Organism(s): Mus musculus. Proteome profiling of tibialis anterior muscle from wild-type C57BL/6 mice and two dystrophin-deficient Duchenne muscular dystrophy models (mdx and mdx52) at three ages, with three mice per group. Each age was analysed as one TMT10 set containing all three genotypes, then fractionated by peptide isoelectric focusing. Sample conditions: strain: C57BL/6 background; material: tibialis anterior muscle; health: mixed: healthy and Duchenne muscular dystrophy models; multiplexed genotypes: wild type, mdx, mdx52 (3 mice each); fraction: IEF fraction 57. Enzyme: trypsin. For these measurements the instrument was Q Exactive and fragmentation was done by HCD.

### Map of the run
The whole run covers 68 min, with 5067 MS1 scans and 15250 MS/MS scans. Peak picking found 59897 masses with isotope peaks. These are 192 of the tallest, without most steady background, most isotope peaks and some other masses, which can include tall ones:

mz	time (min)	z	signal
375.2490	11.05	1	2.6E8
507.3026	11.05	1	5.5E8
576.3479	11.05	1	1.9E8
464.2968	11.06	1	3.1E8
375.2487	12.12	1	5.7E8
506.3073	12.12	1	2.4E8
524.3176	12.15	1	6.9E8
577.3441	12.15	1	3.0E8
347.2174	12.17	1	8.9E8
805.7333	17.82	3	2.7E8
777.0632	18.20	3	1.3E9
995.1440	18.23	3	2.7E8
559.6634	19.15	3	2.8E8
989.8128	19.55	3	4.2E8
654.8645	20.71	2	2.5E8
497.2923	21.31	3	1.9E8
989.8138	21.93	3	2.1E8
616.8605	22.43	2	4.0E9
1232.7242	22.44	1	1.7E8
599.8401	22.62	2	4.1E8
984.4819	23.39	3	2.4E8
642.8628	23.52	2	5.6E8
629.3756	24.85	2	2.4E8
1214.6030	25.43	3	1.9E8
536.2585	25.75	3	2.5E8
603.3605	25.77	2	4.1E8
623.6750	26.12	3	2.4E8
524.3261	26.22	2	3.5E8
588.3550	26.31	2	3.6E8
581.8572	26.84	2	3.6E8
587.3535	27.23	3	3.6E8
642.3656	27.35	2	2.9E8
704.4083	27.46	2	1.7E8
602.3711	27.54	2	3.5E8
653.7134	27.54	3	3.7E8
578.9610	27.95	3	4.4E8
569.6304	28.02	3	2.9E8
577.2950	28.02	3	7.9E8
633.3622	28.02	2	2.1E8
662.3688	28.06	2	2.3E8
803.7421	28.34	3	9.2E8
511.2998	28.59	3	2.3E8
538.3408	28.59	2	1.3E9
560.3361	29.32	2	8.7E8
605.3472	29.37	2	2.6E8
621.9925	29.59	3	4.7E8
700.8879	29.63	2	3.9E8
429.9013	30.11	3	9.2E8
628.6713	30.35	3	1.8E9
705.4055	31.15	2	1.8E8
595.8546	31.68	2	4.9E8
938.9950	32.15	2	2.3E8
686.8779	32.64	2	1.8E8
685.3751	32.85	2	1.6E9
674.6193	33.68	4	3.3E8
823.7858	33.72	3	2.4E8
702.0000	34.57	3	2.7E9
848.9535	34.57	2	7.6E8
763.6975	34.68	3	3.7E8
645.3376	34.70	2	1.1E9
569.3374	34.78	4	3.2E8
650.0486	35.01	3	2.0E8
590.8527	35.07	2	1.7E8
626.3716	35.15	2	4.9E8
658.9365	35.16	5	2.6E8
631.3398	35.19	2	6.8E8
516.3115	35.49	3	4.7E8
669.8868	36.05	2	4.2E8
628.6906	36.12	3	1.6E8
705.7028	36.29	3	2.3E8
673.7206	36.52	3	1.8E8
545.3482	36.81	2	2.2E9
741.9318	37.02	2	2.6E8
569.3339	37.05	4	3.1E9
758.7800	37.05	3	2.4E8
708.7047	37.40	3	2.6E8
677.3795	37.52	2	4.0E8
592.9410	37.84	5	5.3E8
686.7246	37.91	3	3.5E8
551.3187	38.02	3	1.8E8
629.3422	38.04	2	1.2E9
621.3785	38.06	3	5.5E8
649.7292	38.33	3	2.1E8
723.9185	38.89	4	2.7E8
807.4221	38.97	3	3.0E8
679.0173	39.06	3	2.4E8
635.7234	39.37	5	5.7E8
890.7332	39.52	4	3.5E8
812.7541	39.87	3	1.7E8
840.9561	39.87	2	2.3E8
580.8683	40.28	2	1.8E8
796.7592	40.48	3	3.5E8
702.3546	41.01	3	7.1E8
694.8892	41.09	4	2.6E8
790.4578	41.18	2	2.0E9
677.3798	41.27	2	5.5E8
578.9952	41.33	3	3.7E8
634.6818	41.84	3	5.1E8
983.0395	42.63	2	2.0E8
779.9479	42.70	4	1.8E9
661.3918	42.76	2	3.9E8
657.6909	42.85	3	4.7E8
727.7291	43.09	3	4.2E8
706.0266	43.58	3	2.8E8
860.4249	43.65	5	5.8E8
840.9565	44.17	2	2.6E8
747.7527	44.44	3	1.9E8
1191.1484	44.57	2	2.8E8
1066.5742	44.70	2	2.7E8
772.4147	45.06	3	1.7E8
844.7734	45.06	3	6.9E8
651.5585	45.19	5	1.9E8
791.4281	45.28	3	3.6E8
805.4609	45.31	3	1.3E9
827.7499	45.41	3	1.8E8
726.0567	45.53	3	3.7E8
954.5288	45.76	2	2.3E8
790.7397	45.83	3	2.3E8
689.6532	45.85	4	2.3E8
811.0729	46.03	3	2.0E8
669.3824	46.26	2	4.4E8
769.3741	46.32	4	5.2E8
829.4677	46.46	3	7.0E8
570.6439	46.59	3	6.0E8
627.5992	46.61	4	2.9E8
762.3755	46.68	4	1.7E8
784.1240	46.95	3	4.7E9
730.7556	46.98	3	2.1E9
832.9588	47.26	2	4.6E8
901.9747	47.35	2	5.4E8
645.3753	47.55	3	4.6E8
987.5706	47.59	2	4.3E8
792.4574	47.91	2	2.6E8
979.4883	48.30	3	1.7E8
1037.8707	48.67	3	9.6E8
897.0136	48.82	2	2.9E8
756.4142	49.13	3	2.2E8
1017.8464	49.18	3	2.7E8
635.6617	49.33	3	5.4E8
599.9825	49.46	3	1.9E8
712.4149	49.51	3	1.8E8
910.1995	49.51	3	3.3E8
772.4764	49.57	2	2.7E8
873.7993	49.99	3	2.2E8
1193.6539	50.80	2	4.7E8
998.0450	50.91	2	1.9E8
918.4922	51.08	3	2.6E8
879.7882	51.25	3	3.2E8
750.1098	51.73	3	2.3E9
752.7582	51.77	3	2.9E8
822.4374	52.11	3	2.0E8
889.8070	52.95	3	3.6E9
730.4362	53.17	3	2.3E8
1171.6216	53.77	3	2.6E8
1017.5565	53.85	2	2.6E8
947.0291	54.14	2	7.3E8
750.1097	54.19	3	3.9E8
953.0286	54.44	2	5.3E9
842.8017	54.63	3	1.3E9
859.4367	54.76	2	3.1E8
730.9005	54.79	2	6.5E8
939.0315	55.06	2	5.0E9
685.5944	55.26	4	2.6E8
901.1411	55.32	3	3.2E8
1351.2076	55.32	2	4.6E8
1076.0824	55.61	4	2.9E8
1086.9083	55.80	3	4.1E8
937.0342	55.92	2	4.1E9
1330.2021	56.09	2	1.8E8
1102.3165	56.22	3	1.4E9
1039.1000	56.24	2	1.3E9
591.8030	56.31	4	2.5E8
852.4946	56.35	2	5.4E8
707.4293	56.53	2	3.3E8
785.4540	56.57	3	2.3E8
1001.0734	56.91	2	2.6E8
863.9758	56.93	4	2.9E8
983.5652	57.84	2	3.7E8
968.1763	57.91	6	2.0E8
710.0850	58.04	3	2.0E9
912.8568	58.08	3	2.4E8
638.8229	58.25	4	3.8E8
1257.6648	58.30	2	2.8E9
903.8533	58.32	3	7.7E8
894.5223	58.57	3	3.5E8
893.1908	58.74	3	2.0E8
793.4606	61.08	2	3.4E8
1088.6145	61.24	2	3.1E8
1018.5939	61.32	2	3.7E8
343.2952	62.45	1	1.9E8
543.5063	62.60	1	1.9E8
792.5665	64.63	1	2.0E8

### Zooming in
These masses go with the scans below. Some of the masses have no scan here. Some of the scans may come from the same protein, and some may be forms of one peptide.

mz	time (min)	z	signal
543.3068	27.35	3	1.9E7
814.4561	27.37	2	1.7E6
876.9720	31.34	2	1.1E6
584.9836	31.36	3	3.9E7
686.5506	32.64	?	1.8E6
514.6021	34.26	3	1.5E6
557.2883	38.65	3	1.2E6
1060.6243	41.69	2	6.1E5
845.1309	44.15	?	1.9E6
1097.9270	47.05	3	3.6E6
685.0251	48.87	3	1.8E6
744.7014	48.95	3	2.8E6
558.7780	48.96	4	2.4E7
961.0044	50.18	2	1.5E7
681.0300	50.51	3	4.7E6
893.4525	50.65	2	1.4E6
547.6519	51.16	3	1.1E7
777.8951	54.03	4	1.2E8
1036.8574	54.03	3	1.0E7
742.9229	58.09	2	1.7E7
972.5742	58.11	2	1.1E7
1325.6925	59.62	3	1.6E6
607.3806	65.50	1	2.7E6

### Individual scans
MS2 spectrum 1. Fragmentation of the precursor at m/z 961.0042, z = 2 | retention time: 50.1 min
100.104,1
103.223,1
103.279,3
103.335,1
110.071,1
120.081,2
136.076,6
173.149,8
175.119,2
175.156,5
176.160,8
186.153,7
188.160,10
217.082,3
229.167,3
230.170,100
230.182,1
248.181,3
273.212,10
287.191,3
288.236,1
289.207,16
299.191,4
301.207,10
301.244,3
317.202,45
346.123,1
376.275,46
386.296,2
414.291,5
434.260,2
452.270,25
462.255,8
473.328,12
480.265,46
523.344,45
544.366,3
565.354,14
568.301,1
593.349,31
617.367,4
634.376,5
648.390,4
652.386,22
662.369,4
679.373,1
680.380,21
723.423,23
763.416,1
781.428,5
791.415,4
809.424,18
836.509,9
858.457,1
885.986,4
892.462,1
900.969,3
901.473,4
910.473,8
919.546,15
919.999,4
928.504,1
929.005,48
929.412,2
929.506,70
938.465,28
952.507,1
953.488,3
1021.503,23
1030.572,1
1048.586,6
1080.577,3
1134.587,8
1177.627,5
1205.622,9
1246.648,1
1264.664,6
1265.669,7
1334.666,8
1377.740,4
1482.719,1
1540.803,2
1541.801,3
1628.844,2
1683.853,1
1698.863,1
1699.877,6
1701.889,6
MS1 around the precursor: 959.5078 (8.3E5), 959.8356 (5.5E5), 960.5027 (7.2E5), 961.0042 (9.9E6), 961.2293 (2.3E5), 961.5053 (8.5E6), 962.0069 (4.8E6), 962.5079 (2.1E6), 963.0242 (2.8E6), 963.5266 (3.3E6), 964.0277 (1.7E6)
Candidate sequences:
1. (+229.16)-SYLSEEM(+15.99)IAEFK(+229.16) (prob. 0.99)
Assignments: 230.170: cleaved tag; 929.506: parent-CH4SO++ isotope; 929.005: parent-CH4SO++; 480.265: b2+; 376.275: y1+; 317.202: b1+; 523.344: y2+; 593.349: b3+; 938.465: b6+; 452.270: a2+; 723.423: y4+; 1021.503: b7-CH4SO+; 652.386: y3+; 680.380: b4+; 809.424: b5+; 289.207: a1+; 919.546: y6-CH4SO+; 565.354: a3+; 836.509: y5+; 1205.622: b9-CH4SO+; 910.473: a6+; 462.255: b2-H2O+; 1134.587: b8-CH4SO+; 1334.666: b10-CH4SO+; 1265.669: y9-CH4SO+ isotope; 1264.664: y9-CH4SO+; 136.076: imm(Y); 1048.586: y7-CH4SO+; 781.428: a5+; 634.376: y3-H2O+; 1177.627: y8-CH4SO+; 1377.740: y10-CH4SO+; 791.415: b5-H2O+; 662.369: b4-H2O+; 217.082: internal SE; 1541.801: y11-CH4SO+ isotope; 1540.803: y11-CH4SO+; 120.081: imm(F); 346.123: internal SEE

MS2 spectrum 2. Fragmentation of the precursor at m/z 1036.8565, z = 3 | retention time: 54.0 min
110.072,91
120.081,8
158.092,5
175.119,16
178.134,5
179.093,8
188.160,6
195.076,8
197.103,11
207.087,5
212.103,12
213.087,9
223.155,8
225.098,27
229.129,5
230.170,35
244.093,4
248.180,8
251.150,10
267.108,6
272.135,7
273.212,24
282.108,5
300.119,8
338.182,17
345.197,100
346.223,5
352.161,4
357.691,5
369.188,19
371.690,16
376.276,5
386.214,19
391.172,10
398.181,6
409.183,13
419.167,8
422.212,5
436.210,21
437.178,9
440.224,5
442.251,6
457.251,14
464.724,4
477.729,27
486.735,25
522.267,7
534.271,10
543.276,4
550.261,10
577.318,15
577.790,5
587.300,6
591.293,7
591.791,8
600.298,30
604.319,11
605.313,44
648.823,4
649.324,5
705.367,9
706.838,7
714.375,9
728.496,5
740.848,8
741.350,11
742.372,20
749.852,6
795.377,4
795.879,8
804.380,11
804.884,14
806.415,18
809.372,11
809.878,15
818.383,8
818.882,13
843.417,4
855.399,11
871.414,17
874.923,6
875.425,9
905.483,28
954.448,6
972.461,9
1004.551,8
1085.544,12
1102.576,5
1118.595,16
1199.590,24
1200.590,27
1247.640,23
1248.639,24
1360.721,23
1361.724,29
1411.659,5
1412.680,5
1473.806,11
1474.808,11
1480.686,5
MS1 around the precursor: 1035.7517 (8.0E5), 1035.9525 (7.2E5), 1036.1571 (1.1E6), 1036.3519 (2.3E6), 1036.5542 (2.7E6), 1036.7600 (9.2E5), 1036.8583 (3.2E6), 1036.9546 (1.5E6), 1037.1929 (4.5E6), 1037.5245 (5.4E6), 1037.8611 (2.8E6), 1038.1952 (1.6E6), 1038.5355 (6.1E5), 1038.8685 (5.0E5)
Candidate sequences:
1. (+229.16)-DPYHETLNPDSHLIENVVTTFAPNR (prob. 0.99)
Assignments: 345.197: b1+; 110.072: imm(H); 605.313: b3+; 230.170: cleaved tag; 600.298: b8++; 1361.724: y12+ isotope; 905.483: y8+; 477.729: b6-H2O++; 225.098: internal SH; 1200.590: b8+ isotope; 486.735: b6++; 1248.639: y11+ isotope; 1199.590: b8+; 1360.721: y12+; 1247.640: y11+; 436.210: b5++; 742.372: b4+; 369.188: y3-NH3+; 386.214: y3+; 806.415: y7+; 871.414: b5+; 338.182: internal SHL; 1118.595: y10+; 371.690: b4++; 175.119: y1+; 809.878: b12-H2O++ isotope; 577.318: a3+; 457.251: y4+; 818.882: b12++ isotope; 1085.544: b7+; 212.103: internal NP; 197.103: internal SH-CO; 809.372: b12-H2O++; 1474.808: y13+ isotope; 1473.806: y13+; 604.319: y5+; 741.350: b11-H2O++ isotope; 534.271: b7-H2O++; 251.150: internal HL; 550.261: internal PDSHL; 972.461: b6+; 714.375: a4+; 437.178: internal PDSH; 875.425: b13++ isotope; 213.087: internal PD; 705.367: y6+; 740.848: b11-H2O++; 120.081: imm(F); 591.791: b8-NH3++; 818.383: b12++; 300.119: internal PDS; 1004.551: y9+; 223.155: internal HL-CO; 272.135: y2-NH3+; 591.293: b8-H2O++; 267.108: internal HE; 954.448: b6-H2O+; 398.181: internal PYH; 587.300: b3-H2O+; 442.251: b2+; 874.923: b13++; 749.852: b11++; 1480.686: b11-H2O+; 207.087: internal SH-H2O; 649.324: b9++ isotope; 158.092: y1-NH3+; 1411.659: b10+; 229.129: y4++; 282.108: internal PDS-H2O; 440.224: y4-NH3+; 843.417: a5+; 648.823: b9++; 244.093: internal EN; 543.276: b7++

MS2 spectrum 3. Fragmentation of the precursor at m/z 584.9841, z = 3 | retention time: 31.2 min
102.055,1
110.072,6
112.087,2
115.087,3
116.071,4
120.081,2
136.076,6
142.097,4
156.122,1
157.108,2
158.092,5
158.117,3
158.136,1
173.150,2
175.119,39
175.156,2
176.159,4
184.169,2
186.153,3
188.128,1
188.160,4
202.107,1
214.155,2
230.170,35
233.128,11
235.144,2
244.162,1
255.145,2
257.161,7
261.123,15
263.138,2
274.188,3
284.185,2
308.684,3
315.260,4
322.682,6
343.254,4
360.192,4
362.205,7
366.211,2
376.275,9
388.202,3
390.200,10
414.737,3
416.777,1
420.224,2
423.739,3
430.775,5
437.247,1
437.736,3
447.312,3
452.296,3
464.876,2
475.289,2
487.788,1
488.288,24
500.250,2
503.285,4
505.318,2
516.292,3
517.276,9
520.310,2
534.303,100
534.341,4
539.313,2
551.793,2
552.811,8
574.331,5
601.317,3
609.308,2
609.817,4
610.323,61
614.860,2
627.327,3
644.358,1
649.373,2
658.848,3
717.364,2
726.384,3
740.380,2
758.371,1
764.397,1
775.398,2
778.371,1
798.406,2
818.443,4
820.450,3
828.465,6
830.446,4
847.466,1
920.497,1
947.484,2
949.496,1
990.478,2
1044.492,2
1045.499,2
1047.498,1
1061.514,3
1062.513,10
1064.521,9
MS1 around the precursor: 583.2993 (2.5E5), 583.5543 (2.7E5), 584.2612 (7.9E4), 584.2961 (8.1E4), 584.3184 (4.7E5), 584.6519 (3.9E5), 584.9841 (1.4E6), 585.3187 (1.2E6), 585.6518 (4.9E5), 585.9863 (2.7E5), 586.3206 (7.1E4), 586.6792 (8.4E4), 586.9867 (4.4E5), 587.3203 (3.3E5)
Candidate sequences:
1. (+229.16)-C(+57.02)LK(+229.16)DEDPYVR (prob. 0.99)
Assignments: 534.303: y4+; 610.323: b6++; 175.119: y1+; 230.170: cleaved tag; 488.288: b4++; 261.123: internal PY; 233.128: internal PY-CO; 390.200: b1+; 517.276: y4-NH3+; 552.811: b5++; 257.161: y2-NH3+; 362.205: a1+; 136.076: imm(Y); 158.092: y1-NH3+; 430.775: b3++; 360.192: internal PYV; 503.285: b2+; 516.292: y4-H2O+; 658.848: b7++; 274.188: y2+; 601.317: b6-H2O++; 112.087: imm(R-NH3); 235.144: internal YV-CO; 420.224: y3-NH3+; 717.364: internal K(+229.16)DED; 157.108: y1-H2O+; 263.138: internal YV; 740.380: b8++; 475.289: a2+; 102.055: imm(E); 778.371: y6+; 437.247: y3+

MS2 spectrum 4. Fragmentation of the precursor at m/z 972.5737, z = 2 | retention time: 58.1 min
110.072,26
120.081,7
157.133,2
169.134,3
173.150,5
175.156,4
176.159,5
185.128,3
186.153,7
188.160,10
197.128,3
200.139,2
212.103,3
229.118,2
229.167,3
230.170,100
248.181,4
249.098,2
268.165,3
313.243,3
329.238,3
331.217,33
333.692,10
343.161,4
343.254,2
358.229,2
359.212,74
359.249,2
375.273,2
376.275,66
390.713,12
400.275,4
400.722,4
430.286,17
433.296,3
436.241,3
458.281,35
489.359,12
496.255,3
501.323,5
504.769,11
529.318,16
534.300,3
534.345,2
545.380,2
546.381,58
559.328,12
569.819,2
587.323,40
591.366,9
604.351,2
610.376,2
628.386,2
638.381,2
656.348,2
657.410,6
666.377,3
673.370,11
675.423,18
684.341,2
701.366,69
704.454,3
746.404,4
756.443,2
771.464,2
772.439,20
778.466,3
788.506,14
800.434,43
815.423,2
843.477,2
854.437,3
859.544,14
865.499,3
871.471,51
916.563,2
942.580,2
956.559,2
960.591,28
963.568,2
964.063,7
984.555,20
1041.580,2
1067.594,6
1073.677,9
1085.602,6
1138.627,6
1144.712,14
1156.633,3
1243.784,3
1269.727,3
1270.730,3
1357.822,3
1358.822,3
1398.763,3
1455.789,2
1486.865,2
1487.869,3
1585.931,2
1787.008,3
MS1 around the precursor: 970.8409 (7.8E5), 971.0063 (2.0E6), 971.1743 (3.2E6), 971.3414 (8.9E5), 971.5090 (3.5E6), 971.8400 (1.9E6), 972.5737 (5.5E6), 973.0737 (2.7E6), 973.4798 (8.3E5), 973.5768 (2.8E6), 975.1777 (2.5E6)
Candidate sequences:
1. (+229.16)-EVENVAITALEGLK(+229.16) (prob. 0.99)
Assignments: 230.170: cleaved tag; 359.212: b1+; 701.366: b4+; 376.275: y1+; 546.381: y3+; 871.471: b6+; 800.434: b5+; 587.323: b3+; 458.281: b2+; 331.217: a1+; 960.591: y7+; 772.439: a5+; 984.555: b7+; 675.423: y4+; 430.286: a2+; 1144.712: y9+; 859.544: y6+; 788.506: y5+; 489.359: y2+; 559.328: a3+; 673.370: a4+; 1073.677: y8+; 964.063: parent-NH3++; 1085.602: b8+; 657.410: y4-H2O+; 1067.594: b8-H2O+; 1138.627: b9-H2O+; 343.161: internal VEN; 1156.633: b9+; 1358.822: y11+ isotope; 854.437: b6-NH3+; 1487.869: y12+ isotope; 1243.784: y10+; 1270.730: b10+ isotope; 1357.822: y11+; 1398.763: b11+; 185.128: internal AI; 1269.727: b10+; 942.580: y7-H2O+; 843.477: a6+; 956.559: a7+; 359.249: y1-NH3+; 1585.931: y13+; 963.568: parent-H2O++; 1455.789: b12+; 684.341: b4-NH3+; 1486.865: y12+; 157.133: internal AI-CO; 229.118: internal VE

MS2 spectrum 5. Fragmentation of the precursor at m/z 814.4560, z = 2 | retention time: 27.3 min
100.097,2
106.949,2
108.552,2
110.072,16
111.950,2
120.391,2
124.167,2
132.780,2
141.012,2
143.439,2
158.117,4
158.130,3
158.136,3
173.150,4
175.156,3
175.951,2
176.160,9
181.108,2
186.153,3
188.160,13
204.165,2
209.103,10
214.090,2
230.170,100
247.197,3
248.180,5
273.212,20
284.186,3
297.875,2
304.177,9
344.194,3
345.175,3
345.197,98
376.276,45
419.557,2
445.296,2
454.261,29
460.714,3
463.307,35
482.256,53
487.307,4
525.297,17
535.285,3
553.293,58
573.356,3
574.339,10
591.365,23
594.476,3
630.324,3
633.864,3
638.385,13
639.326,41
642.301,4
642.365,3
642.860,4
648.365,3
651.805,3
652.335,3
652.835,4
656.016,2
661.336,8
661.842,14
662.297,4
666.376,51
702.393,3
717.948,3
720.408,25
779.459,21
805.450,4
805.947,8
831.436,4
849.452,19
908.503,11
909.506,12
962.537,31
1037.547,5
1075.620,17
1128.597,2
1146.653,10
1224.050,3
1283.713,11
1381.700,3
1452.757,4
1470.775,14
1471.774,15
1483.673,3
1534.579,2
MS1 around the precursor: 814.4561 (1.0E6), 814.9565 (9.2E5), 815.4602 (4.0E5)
Candidate sequences:
1. (+229.16)-DHALLEEQSK(+229.16) (prob. 0.99)
Assignments: 230.170: cleaved tag; 345.197: b1+; 553.293: b3+; 482.256: b2+; 666.376: b4+; 376.276: y1+; 463.307: y2+; 962.537: y6+; 454.261: a2+; 720.408: y4+; 591.365: y3+; 779.459: b5+; 849.452: y5+; 1075.620: y7+; 525.297: a3+; 110.072: imm(H); 638.385: a4+; 909.506: b6+ isotope; 1283.713: y9+; 908.503: b6+; 209.103: internal HA; 1146.653: y8+; 574.339: y3-NH3+; 805.947: parent-NH3++; 1037.547: b7+; 805.450: parent-H2O++; 831.436: y5-H2O+; 573.356: y3-H2O+; 535.285: b3-H2O+; 648.365: b4-H2O+; 702.393: y4-H2O+; 642.365: y9++; 445.296: y2-H2O+; 181.108: internal HA-CO

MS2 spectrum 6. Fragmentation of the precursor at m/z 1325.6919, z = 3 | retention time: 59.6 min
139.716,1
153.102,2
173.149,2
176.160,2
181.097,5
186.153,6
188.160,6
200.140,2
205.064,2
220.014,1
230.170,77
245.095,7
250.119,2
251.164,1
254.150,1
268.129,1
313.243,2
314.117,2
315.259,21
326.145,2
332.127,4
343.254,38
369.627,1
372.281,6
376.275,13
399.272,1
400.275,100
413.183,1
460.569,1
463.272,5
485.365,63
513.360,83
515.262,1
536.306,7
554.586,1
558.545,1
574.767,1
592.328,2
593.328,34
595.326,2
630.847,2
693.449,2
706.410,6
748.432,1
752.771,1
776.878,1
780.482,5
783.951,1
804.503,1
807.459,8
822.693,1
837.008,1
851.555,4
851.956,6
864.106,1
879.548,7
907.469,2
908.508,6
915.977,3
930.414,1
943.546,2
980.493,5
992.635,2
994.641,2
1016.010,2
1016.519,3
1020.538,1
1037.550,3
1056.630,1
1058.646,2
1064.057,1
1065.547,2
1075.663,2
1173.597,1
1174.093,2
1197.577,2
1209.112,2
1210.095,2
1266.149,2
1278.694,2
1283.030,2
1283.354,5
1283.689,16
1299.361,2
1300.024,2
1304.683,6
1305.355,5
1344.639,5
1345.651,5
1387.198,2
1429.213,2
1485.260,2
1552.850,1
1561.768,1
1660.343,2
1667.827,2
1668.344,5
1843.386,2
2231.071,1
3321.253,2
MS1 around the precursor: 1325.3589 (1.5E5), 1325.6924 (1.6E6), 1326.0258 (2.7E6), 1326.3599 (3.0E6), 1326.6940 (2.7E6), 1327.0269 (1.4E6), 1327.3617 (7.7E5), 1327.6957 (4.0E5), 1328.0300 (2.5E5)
Candidate sequences:
1. (+229.16)-LGIPM(+15.99)SVLM(+15.99)GANIASEVAEEK(+229.16)FC(+57.02)ETTIGC(+57.02)K(+229.16) (prob. 0.99)
Assignments: 400.275: b2+; 513.360: b3+; 230.170: cleaved tag; 485.365: a3+; 343.254: b1+; 593.328: y3+; 315.259: a1+; 376.275: y1+; 807.459: y5+; 879.548: b7-CH4SO+; 536.306: y2+; 245.095: internal PM(+15.99); 372.281: a2+; 706.410: y4+; 908.508: y6+; 1345.651: y9+ isotope; 1344.639: y9+; 780.482: b6-CH4SO+; 980.493: y12++; 332.127: internal PM(+15.99)S; 1016.519: y13++ isotope; 1037.550: y7+; 915.977: y11++; 992.635: b8-CH4SO+; 1174.093: y16++ isotope; 943.546: b7+; 693.449: b5-CH4SO+; 314.117: internal PM(+15.99)S-H2O; 1065.547: y14++; 1197.577: y8+; 907.469: y11-NH3++; 1209.112: y17++; 1016.010: y13++; 205.064: internal M(+15.99)G; 1173.597: y16++; 1056.630: b8+

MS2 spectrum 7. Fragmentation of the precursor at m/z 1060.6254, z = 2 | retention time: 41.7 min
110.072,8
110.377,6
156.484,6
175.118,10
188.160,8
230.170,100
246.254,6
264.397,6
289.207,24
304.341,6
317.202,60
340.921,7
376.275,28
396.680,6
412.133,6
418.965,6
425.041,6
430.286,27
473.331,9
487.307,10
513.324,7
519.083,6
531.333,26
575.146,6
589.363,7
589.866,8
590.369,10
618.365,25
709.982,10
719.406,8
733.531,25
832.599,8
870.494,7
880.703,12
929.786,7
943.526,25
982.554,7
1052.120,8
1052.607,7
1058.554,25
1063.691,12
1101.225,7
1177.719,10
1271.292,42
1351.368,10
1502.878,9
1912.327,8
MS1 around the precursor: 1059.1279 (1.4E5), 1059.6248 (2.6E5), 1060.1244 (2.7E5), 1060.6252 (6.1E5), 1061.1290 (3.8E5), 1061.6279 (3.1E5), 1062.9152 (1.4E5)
Candidate sequences:
1. (+229.16)-SLTSPLDDTEVK(+229.16)K(+229.16) (prob. 0.99)
Assignments: 230.170: cleaved tag; 317.202: b1+; 376.275: y1+; 430.286: b2+; 531.333: b3+; 733.531: y2+; 618.365: b4+; 943.526: b7+; 1058.554: b8+; 289.207: a1+; 590.369: a4+; 1177.719: y6+; 1502.878: y9+; 589.866: y6++ isotope; 832.599: y3+; 513.324: b3-H2O+; 589.363: y6++

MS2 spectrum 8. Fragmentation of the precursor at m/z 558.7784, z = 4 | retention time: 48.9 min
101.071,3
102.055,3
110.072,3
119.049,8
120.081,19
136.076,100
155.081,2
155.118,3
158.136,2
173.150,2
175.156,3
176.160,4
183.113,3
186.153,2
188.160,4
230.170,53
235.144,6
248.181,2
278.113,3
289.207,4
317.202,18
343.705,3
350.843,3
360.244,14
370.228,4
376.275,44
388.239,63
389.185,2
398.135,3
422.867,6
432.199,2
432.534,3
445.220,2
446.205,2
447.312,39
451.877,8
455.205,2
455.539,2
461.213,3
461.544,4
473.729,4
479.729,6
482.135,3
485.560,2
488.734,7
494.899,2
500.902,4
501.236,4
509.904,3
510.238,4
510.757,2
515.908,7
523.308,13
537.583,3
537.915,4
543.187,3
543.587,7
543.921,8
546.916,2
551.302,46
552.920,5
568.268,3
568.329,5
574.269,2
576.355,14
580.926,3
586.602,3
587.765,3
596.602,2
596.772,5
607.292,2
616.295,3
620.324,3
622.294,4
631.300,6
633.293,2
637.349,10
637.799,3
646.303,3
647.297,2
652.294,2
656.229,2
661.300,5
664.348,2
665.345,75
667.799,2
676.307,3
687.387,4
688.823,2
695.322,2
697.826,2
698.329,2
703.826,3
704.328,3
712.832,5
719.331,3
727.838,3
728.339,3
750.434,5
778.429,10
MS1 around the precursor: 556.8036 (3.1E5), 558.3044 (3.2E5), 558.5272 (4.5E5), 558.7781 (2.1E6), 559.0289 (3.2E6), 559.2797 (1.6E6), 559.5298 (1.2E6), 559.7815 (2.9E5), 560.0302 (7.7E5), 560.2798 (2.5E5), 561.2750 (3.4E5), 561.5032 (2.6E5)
Candidate sequences:
1. (+229.16)-SAYNIYVSESFQEAK(+229.16), carrying a calcium ion in place of two protons (+37.947 Da) at an undetermined site (prob. 0.90)
Assignments: 136.076: imm(Y); 665.345: b4+; 388.239: b2+; 230.170: cleaved tag; 551.302: b3+; 376.275: y1+; 447.312: y2+; 120.081: imm(F); 317.202: b1+; 360.244: a2+; 523.308: a3+; 637.349: a4+; 778.429: b5+; 488.734: y6++; 479.729: y6-H2O++; 596.772: y8++; 750.434: a5+; 370.228: b2-H2O+; 289.207: a1+; 646.303: y9++; 101.071: imm(Q); 278.113: internal YN; 102.055: imm(E); 728.339: y10++ isotope; 587.765: y8-H2O++; 727.838: y10++; 445.220: y5++

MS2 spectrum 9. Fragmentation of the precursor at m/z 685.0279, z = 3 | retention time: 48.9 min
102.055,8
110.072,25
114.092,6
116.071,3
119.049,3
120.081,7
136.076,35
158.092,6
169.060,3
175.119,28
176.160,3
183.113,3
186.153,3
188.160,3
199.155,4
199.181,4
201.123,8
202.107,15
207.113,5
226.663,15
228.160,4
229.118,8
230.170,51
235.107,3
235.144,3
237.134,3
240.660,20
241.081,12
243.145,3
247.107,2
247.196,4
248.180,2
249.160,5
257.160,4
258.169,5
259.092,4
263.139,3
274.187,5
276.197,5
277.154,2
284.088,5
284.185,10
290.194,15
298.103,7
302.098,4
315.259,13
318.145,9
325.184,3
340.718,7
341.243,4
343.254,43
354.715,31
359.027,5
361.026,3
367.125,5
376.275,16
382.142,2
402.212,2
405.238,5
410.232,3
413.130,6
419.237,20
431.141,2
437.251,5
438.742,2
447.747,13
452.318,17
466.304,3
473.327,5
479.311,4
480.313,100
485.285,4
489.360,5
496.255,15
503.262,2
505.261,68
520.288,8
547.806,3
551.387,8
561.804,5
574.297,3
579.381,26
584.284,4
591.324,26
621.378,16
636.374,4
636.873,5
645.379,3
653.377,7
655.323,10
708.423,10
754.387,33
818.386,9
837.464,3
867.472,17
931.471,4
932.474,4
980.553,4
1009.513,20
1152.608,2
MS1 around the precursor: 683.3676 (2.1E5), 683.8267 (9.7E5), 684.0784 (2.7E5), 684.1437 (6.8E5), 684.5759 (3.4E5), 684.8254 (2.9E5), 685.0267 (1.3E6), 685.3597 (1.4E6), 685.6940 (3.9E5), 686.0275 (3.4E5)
Candidate sequences:
1. (+229.16)-LHVEEGDILYAM(+15.99)YVR (prob. 0.99)
Assignments: 480.313: b2+; 505.261: b7++; 230.170: cleaved tag; 343.254: b1+; 136.076: imm(Y); 754.387: y6-CH4SO+; 354.715: b4++; 175.119: y1+; 591.324: y5-CH4SO+; 579.381: b3+; 110.072: imm(H); 419.237: b5++; 1009.513: b7+; 240.660: b2++; 867.472: y7-CH4SO+; 452.318: a2+; 290.194: b3++; 496.255: b7-H2O++; 315.259: a1+; 447.747: b6++; 241.081: internal EE-H2O; 708.423: b4+; 655.323: y5+; 818.386: y6+; 201.123: internal VE-CO; 520.288: y4-CH4SO+; 102.055: imm(E); 229.118: internal VE; 551.387: a3+; 158.092: y1-NH3+; 284.088: internal EGD-H2O; 274.187: y2+; 437.251: y3+; 249.160: internal LY-CO; 561.804: b8++; 207.113: internal YA-CO; 302.098: internal EGD; 584.284: y4+; 932.474: y7+ isotope; 257.160: y2-NH3+; 931.471: y7+; 980.553: y8-CH4SO+; 259.092: internal EE; 410.232: b5-H2O++; 837.464: b5+; 235.144: internal YV-CO; 237.134: internal HV; 235.107: internal YA; 263.139: internal YV; 277.154: internal LY; 431.141: internal EEGD; 438.742: b6-H2O++; 1152.608: y10-CH4SO+; 382.142: internal YAM(+15.99)

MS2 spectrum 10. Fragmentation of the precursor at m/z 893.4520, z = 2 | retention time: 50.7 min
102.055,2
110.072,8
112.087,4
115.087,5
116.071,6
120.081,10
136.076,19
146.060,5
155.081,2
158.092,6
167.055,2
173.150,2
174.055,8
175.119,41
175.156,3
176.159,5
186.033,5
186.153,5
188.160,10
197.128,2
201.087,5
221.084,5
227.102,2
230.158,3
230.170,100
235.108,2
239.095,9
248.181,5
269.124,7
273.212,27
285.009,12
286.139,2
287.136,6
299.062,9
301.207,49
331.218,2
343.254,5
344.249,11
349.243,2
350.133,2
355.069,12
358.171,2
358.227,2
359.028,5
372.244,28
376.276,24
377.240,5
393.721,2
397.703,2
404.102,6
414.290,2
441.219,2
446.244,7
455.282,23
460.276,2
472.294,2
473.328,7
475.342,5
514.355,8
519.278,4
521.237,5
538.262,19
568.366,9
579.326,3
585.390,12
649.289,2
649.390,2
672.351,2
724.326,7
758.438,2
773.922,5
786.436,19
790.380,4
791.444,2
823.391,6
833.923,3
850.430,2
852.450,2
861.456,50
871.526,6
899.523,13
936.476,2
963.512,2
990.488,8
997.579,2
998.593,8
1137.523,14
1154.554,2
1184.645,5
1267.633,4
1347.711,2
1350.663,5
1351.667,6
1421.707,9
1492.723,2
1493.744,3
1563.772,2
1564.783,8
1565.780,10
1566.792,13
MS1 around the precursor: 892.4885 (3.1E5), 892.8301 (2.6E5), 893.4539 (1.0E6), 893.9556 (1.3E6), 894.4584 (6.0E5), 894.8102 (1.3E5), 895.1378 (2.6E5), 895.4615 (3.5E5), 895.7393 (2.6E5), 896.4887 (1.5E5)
Candidate sequences:
1. (+229.16)-AAM(+15.99)IW(+31.99)IVGEYAER (prob. 0.90)
Assignments: 230.170: cleaved tag; 861.456: parent-CH4SO++; 301.207: b1+; 175.119: y1+; 372.244: b2+; 273.212: a1+; 455.282: b3-CH4SO+; 538.262: y4+; 136.076: imm(Y); 786.436: b5-CH4SO+; 1137.523: y9-NH3+; 899.523: b6-CH4SO+; 344.249: a2+; 1421.707: y12-CH4SO+; 568.366: b4-CH4SO+; 998.593: b7-CH4SO+; 724.326: y6+; 823.391: y7+; 1351.667: y11-CH4SO+ isotope; 158.092: y1-NH3+; 287.136: y2-NH3+; 1350.663: y11-CH4SO+; 1184.645: b9-CH4SO+; 521.237: y4-NH3+; 1267.633: y10+; 519.278: b3+; 112.087: imm(R-NH3); 936.476: y8+; 350.133: internal GEY; 1347.711: b10-CH4SO+; 286.139: internal VGE; 102.055: imm(E); 358.171: y3-NH3+; 963.512: b6+; 1154.554: y9+; 850.430: b5+; 649.289: y5-H2O+

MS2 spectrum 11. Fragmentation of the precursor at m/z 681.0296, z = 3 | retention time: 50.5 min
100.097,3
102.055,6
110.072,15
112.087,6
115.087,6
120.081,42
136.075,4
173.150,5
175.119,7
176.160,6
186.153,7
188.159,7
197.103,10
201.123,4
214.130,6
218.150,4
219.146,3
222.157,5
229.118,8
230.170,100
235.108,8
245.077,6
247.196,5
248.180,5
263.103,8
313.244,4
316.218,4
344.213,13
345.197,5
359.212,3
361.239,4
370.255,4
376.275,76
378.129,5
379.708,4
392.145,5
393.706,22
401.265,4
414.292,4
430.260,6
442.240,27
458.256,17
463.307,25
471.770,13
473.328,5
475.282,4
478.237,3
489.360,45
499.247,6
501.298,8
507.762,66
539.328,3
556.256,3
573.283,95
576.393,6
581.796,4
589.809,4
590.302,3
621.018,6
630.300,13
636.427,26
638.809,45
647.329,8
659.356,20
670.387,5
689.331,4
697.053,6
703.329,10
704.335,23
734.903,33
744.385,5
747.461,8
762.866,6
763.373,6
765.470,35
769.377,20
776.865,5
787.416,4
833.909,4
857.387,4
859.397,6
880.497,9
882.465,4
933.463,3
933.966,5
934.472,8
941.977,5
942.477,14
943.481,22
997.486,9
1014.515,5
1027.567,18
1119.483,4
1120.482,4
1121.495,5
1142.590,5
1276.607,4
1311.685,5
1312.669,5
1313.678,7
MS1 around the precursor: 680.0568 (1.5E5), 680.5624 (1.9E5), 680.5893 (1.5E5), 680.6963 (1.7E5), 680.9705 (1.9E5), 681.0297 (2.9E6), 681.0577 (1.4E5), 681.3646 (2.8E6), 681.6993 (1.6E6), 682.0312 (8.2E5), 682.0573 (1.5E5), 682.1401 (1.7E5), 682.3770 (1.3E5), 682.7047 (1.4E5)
Candidate sequences:
1. (+229.16)-NNDGRIDFDEFLK(+229.16) (prob. 0.99)
Assignments: 230.170: cleaved tag; 573.283: b3+; 376.275: y1+; 507.762: b7++; 638.809: b9++; 489.360: y2+; 120.081: imm(F); 765.470: y4+; 734.903: y10++; 442.240: internal DGRI; 636.427: y3+; 393.706: b5++; 769.377: b5-NH3+; 1027.567: y6+; 458.256: b2+; 630.300: b4+; 344.213: b1+; 703.329: b10++; 997.486: b7-NH3+; 880.497: y5+; 747.461: y4-H2O+; 235.108: internal DF-CO; 229.118: internal ID; 263.103: internal DF; 102.055: imm(E); 430.260: a2+; 112.087: imm(R-NH3); 499.247: b7-NH3++; 214.130: internal GR; 245.077: internal DE; 378.129: internal DFD; 776.865: b11++; 1014.515: b7+; 392.145: internal FDE; 1142.590: y7+; 316.218: a1+; 1276.607: b9+; 882.465: b6-NH3+; 201.123: internal ID-CO; 556.256: b3-NH3+

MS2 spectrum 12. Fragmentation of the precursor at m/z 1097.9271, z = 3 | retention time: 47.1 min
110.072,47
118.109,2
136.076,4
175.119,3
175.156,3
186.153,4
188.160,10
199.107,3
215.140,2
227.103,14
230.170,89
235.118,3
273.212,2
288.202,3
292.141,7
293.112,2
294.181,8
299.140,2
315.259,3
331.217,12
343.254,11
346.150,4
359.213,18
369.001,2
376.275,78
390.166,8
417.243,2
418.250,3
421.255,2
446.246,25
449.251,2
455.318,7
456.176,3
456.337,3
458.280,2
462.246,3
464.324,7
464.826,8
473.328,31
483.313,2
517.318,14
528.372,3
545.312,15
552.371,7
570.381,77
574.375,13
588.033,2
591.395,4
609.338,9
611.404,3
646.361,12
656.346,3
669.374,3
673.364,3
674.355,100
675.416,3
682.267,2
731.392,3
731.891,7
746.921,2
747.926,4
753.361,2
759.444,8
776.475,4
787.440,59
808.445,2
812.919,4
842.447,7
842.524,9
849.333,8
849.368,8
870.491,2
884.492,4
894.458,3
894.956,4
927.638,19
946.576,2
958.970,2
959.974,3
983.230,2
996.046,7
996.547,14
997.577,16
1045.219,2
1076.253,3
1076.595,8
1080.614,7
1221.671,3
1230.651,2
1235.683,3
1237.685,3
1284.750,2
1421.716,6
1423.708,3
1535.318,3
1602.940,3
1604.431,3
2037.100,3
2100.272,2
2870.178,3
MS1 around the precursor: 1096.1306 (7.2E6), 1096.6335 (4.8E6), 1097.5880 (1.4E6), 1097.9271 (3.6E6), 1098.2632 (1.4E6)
Candidate sequences:
1. (+229.16)-ESVELPLTHPEYYEEM(+15.99)GIK(+229.16)PPK(+229.16) as its M+2 isotope (prob. 0.99)
Assignments: 674.355: b4+; 230.170: cleaved tag; 376.275: y1+; 570.381: y3+; 787.440: b5+; 110.072: imm(H); 473.328: y2+; 446.246: b2+; 927.638: y4+; 359.213: b1+; 997.577: b7+; 545.312: b3+; 517.318: a3+; 227.103: internal PE; 331.217: a1+; 646.361: a4+; 609.338: b9-H2O++; 464.826: y4++ isotope; 390.166: internal PEY; 759.444: a5+; 552.371: y3-H2O+; 1080.614: b8-H2O+; 731.891: b11++ isotope; 455.318: y2-H2O+; 464.324: y4++; 812.919: b12++; 136.076: imm(Y); 884.492: b6+; 894.956: b13++ isotope; 199.107: internal PE-CO; 418.250: a2+; 528.372: internal GIK(+229.16); 656.346: b4-H2O+; 456.176: internal EYY; 894.458: b13++; 731.392: b11++; 1235.683: b9+; 235.118: internal HP; 215.140: internal LT; 958.970: b14++; 449.251: internal PLTH; 293.112: internal EY; 682.267: internal PEYYE

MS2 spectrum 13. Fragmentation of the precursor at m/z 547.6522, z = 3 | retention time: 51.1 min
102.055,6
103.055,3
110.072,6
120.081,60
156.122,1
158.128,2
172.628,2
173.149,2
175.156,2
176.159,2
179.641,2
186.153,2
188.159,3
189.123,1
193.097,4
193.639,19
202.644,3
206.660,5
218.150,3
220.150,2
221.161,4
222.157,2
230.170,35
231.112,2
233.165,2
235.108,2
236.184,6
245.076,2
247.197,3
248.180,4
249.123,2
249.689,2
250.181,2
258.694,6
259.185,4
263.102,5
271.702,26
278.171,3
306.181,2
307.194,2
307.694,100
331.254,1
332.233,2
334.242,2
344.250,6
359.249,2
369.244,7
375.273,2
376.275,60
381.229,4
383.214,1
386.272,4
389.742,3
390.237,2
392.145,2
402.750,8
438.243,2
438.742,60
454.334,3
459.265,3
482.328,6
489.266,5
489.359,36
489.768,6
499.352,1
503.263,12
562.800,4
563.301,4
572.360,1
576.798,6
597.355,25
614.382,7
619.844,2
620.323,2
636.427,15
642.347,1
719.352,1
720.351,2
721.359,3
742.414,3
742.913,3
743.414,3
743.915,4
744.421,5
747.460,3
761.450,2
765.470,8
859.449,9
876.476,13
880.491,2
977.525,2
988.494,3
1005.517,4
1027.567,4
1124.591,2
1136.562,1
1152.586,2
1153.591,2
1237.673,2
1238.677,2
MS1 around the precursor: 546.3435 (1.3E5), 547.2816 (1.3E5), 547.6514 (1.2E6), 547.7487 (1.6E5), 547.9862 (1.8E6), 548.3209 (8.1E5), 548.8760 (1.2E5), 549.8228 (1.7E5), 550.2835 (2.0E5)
Relative to scan 11, this peptide measures about 400.13 Da lighter. Shared peaks include scan 11's y1+, y2+, y3+, y4+, y5+ and y6+. Moved by the same mass, divided by the ion's charge: that scan's b5++ to 193.639 (b1++ here), b7+ to 614.382 (b3+ here), b7++ to 307.694 (b3++ here), b9+ to 876.476 (b5+ here), b9++ to 438.742 (b5++ here).
Candidate sequences:
1. (+229.16)-RIDFDEFLK(+229.16) (prob. 0.99)
Assignments: 307.694: b3++; 376.275: y1+; 438.742: b5++; 120.081: imm(F); 489.359: y2+; 230.170: cleaved tag; 597.355: b3-NH3+; 193.639: b1++; 636.427: y3+; 876.476: b5+; 503.263: b6++; 859.449: b5-NH3+; 765.470: y4+; 614.382: b3+; 482.328: b2-NH3+; 102.055: imm(E); 576.798: b7++; 263.102: internal DF; 744.421: b4-NH3+; 386.272: b1+; 1005.517: b6+; 563.301: y7-H2O++ isotope; 1027.567: y6+; 381.229: b4++; 562.800: y7-H2O++; 747.460: y4-H2O+; 988.494: b6-NH3+; 235.108: internal DF-CO; 880.491: y5+; 245.076: internal DE; 1124.591: y7-H2O+; 1238.677: y8-H2O+ isotope; 1153.591: b7+ isotope; 1152.586: b7+; 250.181: b2++; 761.450: b4+; 392.145: internal FDE; 359.249: y1-NH3+; 1237.673: y8-H2O+; 977.525: a6+; 499.352: b2+

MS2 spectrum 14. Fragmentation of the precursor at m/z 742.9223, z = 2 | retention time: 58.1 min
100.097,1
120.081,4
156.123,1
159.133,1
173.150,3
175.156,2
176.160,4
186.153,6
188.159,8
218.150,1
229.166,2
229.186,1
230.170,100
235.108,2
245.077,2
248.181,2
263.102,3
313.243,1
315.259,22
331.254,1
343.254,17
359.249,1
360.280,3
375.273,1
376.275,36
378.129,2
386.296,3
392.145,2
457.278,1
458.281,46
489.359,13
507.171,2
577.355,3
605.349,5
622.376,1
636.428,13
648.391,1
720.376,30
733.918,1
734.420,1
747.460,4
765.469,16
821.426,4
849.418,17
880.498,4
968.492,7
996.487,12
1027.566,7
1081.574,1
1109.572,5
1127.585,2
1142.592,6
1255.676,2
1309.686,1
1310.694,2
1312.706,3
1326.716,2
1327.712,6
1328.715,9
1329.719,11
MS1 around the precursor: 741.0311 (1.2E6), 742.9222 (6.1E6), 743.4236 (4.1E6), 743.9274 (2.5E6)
Compared with scan 13, this peptide measures about 156.10 Da lighter. Shared peaks include that scan's y1+, y2+, y3+, y4+, y5+ and y6+. Moved by the same mass: scan 13's b2+ to 343.254 (b1+ here), b3+ to 458.281 (b2+ here), b4+ to 605.349 (b3+ here), b5+ to 720.376 (b4+ here), b6+ to 849.418 (b5+ here).
Candidate sequences:
1. (+229.16)-IDFDEFLK(+229.16) (prob. 0.99)
Assignments: 230.170: cleaved tag; 458.281: b2+; 376.275: y1+; 720.376: b4+; 315.259: a1+; 849.418: b5+; 343.254: b1+; 765.469: y4+; 489.359: y2+; 636.428: y3+; 996.487: b6+; 1027.566: y6+; 968.492: a6+; 1142.592: y7+; 605.349: b3+; 1109.572: b7+; 120.081: imm(F); 880.498: y5+; 821.426: a5+; 747.460: y4-H2O+; 577.355: a3+; 263.102: internal DF; 392.145: internal FDE; 245.077: internal DE; 235.108: internal DF-CO; 507.171: internal DFDE; 378.129: internal DFD; 359.249: y1-NH3+; 734.420: parent-H2O++ isotope; 1081.574: a7+; 733.918: parent-H2O++

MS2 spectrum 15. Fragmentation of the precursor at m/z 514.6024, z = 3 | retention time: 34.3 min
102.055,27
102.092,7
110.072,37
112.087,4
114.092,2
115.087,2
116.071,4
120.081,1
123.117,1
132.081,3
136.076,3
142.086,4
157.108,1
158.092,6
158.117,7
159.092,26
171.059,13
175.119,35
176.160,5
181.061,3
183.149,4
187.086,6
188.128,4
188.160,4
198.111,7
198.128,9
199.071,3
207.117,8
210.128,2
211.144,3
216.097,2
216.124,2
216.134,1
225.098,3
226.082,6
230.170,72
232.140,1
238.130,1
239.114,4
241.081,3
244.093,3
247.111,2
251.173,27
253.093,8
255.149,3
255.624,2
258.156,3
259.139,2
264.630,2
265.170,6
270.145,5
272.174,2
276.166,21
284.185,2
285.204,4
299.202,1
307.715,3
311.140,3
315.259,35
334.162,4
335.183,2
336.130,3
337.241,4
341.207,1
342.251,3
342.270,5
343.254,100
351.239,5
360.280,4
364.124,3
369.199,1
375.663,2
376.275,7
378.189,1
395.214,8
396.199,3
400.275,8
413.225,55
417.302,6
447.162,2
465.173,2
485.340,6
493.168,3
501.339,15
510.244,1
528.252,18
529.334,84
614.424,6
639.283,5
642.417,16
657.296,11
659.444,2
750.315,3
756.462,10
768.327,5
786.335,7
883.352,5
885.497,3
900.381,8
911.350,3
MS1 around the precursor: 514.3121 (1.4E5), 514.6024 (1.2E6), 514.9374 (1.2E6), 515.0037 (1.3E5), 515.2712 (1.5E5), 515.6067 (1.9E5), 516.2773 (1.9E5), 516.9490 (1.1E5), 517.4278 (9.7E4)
Candidate sequences:
1. (+229.16)-IWINEEDHTR (prob. 0.99)
Assignments: 343.254: b1+; 529.334: b2+; 230.170: cleaved tag; 413.225: y3+; 110.072: imm(H); 175.119: y1+; 315.259: a1+; 102.055: imm(E); 159.092: imm(W); 276.166: y2+; 528.252: y4+; 642.417: b3+; 501.339: a2+; 657.296: y5+; 756.462: b4+; 900.381: y7+; 207.117: y3++; 395.214: y3-H2O+; 253.093: internal DH; 786.335: y6+; 198.111: y3-H2O++; 158.092: y1-NH3+; 226.082: internal NE-H2O; 614.424: a3+; 639.283: y5-H2O+; 883.352: y7-NH3+; 768.327: y6-H2O+; 112.087: imm(R-NH3); 239.114: internal HT; 885.497: b5+; 244.093: internal NE; 258.156: y2-H2O+; 396.199: y3-NH3+; 225.098: internal DH-CO; 216.097: internal NE-CO; 264.630: y4++; 255.624: y4-H2O++; 259.139: y2-NH3+; 157.108: y1-H2O+; 510.244: y4-H2O+

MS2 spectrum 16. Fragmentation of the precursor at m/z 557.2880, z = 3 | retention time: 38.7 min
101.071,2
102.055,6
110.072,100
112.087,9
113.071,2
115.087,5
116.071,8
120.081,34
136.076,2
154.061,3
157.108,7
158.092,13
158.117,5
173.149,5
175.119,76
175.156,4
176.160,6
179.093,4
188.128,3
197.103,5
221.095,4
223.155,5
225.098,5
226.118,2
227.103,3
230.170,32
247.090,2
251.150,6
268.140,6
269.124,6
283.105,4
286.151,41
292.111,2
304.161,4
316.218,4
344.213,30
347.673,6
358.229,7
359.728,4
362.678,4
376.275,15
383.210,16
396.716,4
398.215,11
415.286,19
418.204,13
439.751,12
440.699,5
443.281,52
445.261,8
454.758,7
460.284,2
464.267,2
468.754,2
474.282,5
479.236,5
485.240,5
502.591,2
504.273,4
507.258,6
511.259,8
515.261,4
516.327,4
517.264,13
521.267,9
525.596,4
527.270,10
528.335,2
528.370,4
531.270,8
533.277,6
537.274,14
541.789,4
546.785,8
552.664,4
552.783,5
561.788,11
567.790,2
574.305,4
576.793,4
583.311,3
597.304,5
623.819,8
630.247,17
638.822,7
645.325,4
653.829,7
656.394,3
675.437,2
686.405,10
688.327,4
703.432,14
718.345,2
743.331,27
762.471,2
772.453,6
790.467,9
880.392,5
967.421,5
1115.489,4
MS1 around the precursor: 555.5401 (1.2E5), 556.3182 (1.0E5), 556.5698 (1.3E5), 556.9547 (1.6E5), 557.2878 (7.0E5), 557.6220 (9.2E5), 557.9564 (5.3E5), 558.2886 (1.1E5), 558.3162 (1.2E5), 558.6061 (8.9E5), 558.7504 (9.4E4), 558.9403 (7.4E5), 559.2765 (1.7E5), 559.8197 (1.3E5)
Candidate sequences:
1. (+229.16)-NVLFSHLD(-18.01)DNER (prob. 0.45)
2. (+229.16)-NVLFSHLDD(-18.01)NER (prob. 0.45)
Assignments for the first candidate: 110.072: imm(H); 175.119: y1+; 443.281: b2+; 286.151: y2-H2O+; 120.081: imm(F); 230.170: cleaved tag; 344.213: b1+; 743.331: y6+; 415.286: a2+; 630.247: y5+; 703.432: b4+; 158.092: y1-NH3+; 418.204: y3+; 686.405: b4-NH3+; 112.087: imm(R-NH3); 790.467: b5+; 157.108: y1-H2O+; 102.055: imm(E); 251.150: internal HL; 772.453: b5-H2O+; 197.103: internal SH-CO; 967.421: y8+; 880.392: y7+; 225.098: internal SH; 223.155: internal HL-CO; 440.699: y7++; 304.161: y2+; 316.218: a1+; 528.370: a3+; 762.471: a5+; 464.267: b6++; 675.437: a4+

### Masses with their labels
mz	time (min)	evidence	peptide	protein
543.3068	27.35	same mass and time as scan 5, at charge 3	(+229.16)-DHALLEEQSK(+229.16)	Actn4
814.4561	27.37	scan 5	(+229.16)-DHALLEEQSK(+229.16)	Actn4
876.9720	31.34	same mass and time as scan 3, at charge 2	(+229.16)-C(+57.02)LK(+229.16)DEDPYVR	Ap1b1 (or a close relative)
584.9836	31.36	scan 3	(+229.16)-C(+57.02)LK(+229.16)DEDPYVR	Ap1b1 (or a close relative)
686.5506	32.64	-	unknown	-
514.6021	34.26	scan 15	(+229.16)-IWINEEDHTR	Ckmt2
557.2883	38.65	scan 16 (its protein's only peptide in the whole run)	(+229.16)-NVLFSHLD(-18.01)DNER (site uncertain)	Prkar1a (or a close relative) (rests on one peptide)
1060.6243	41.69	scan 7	(+229.16)-SLTSPLDDTEVK(+229.16)K(+229.16)	Vapb
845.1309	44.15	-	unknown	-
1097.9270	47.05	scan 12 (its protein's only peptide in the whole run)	(+229.16)-ESVELPLTHPEYYEEM(+15.99)GIK(+229.16)PPK(+229.16) as its M+2 isotope	Psmc1 (rests on one peptide)
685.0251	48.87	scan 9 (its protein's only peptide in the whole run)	(+229.16)-LHVEEGDILYAM(+15.99)YVR	Lrrc8c (rests on one peptide)
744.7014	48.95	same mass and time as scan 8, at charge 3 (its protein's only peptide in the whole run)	(+229.16)-SAYNIYVSESFQEAK(+229.16) + a calcium ion in place of two protons (+37.947 Da) (site open)	Tfam (rests on one peptide)
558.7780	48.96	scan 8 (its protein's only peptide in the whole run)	(+229.16)-SAYNIYVSESFQEAK(+229.16), carrying a calcium ion in place of two protons (+37.947 Da) at an undetermined site	Tfam (rests on one peptide)
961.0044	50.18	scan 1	(+229.16)-SYLSEEM(+15.99)IAEFK(+229.16)	Tnnc2
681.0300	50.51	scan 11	(+229.16)-NNDGRIDFDEFLK(+229.16)	Tnnc2
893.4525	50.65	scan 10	(+229.16)-AAM(+15.99)IW(+31.99)IVGEYAER	Ap1b1 (or a close relative)
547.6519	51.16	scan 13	(+229.16)-RIDFDEFLK(+229.16)	Tnnc2
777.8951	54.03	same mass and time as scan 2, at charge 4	(+229.16)-DPYHETLNPDSHLIENVVTTFAPNR	Lamb1
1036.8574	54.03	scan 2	(+229.16)-DPYHETLNPDSHLIENVVTTFAPNR	Lamb1
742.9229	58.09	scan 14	(+229.16)-IDFDEFLK(+229.16)	Tnnc2
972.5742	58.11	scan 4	(+229.16)-EVENVAITALEGLK(+229.16)	Ckmt2
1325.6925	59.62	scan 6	(+229.16)-LGIPM(+15.99)SVLM(+15.99)GANIASEVAEEK(+229.16)FC(+57.02)ETTIGC(+57.02)K(+229.16)	Gpd1
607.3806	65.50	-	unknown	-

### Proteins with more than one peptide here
- Scans 1, 11, 13 and 14: 4 peptides of Troponin C, skeletal muscle (Tnnc2, P20801). These scans cover residues 10-21 and 142-154 of its 160 residues.
- Scans 3 and 10: 2 peptides of AP-1 complex subunit beta-1 (Ap1b1, O35643). These scans cover residues 129-138 and 446-458 of its 943 residues. Each could also come from a close relative.
- Scans 4 and 15: 2 peptides of Creatine kinase S-type, mitochondrial (Ckmt2, Q6P8J7). These scans cover residues 187-200 and 261-270 of its 419 residues.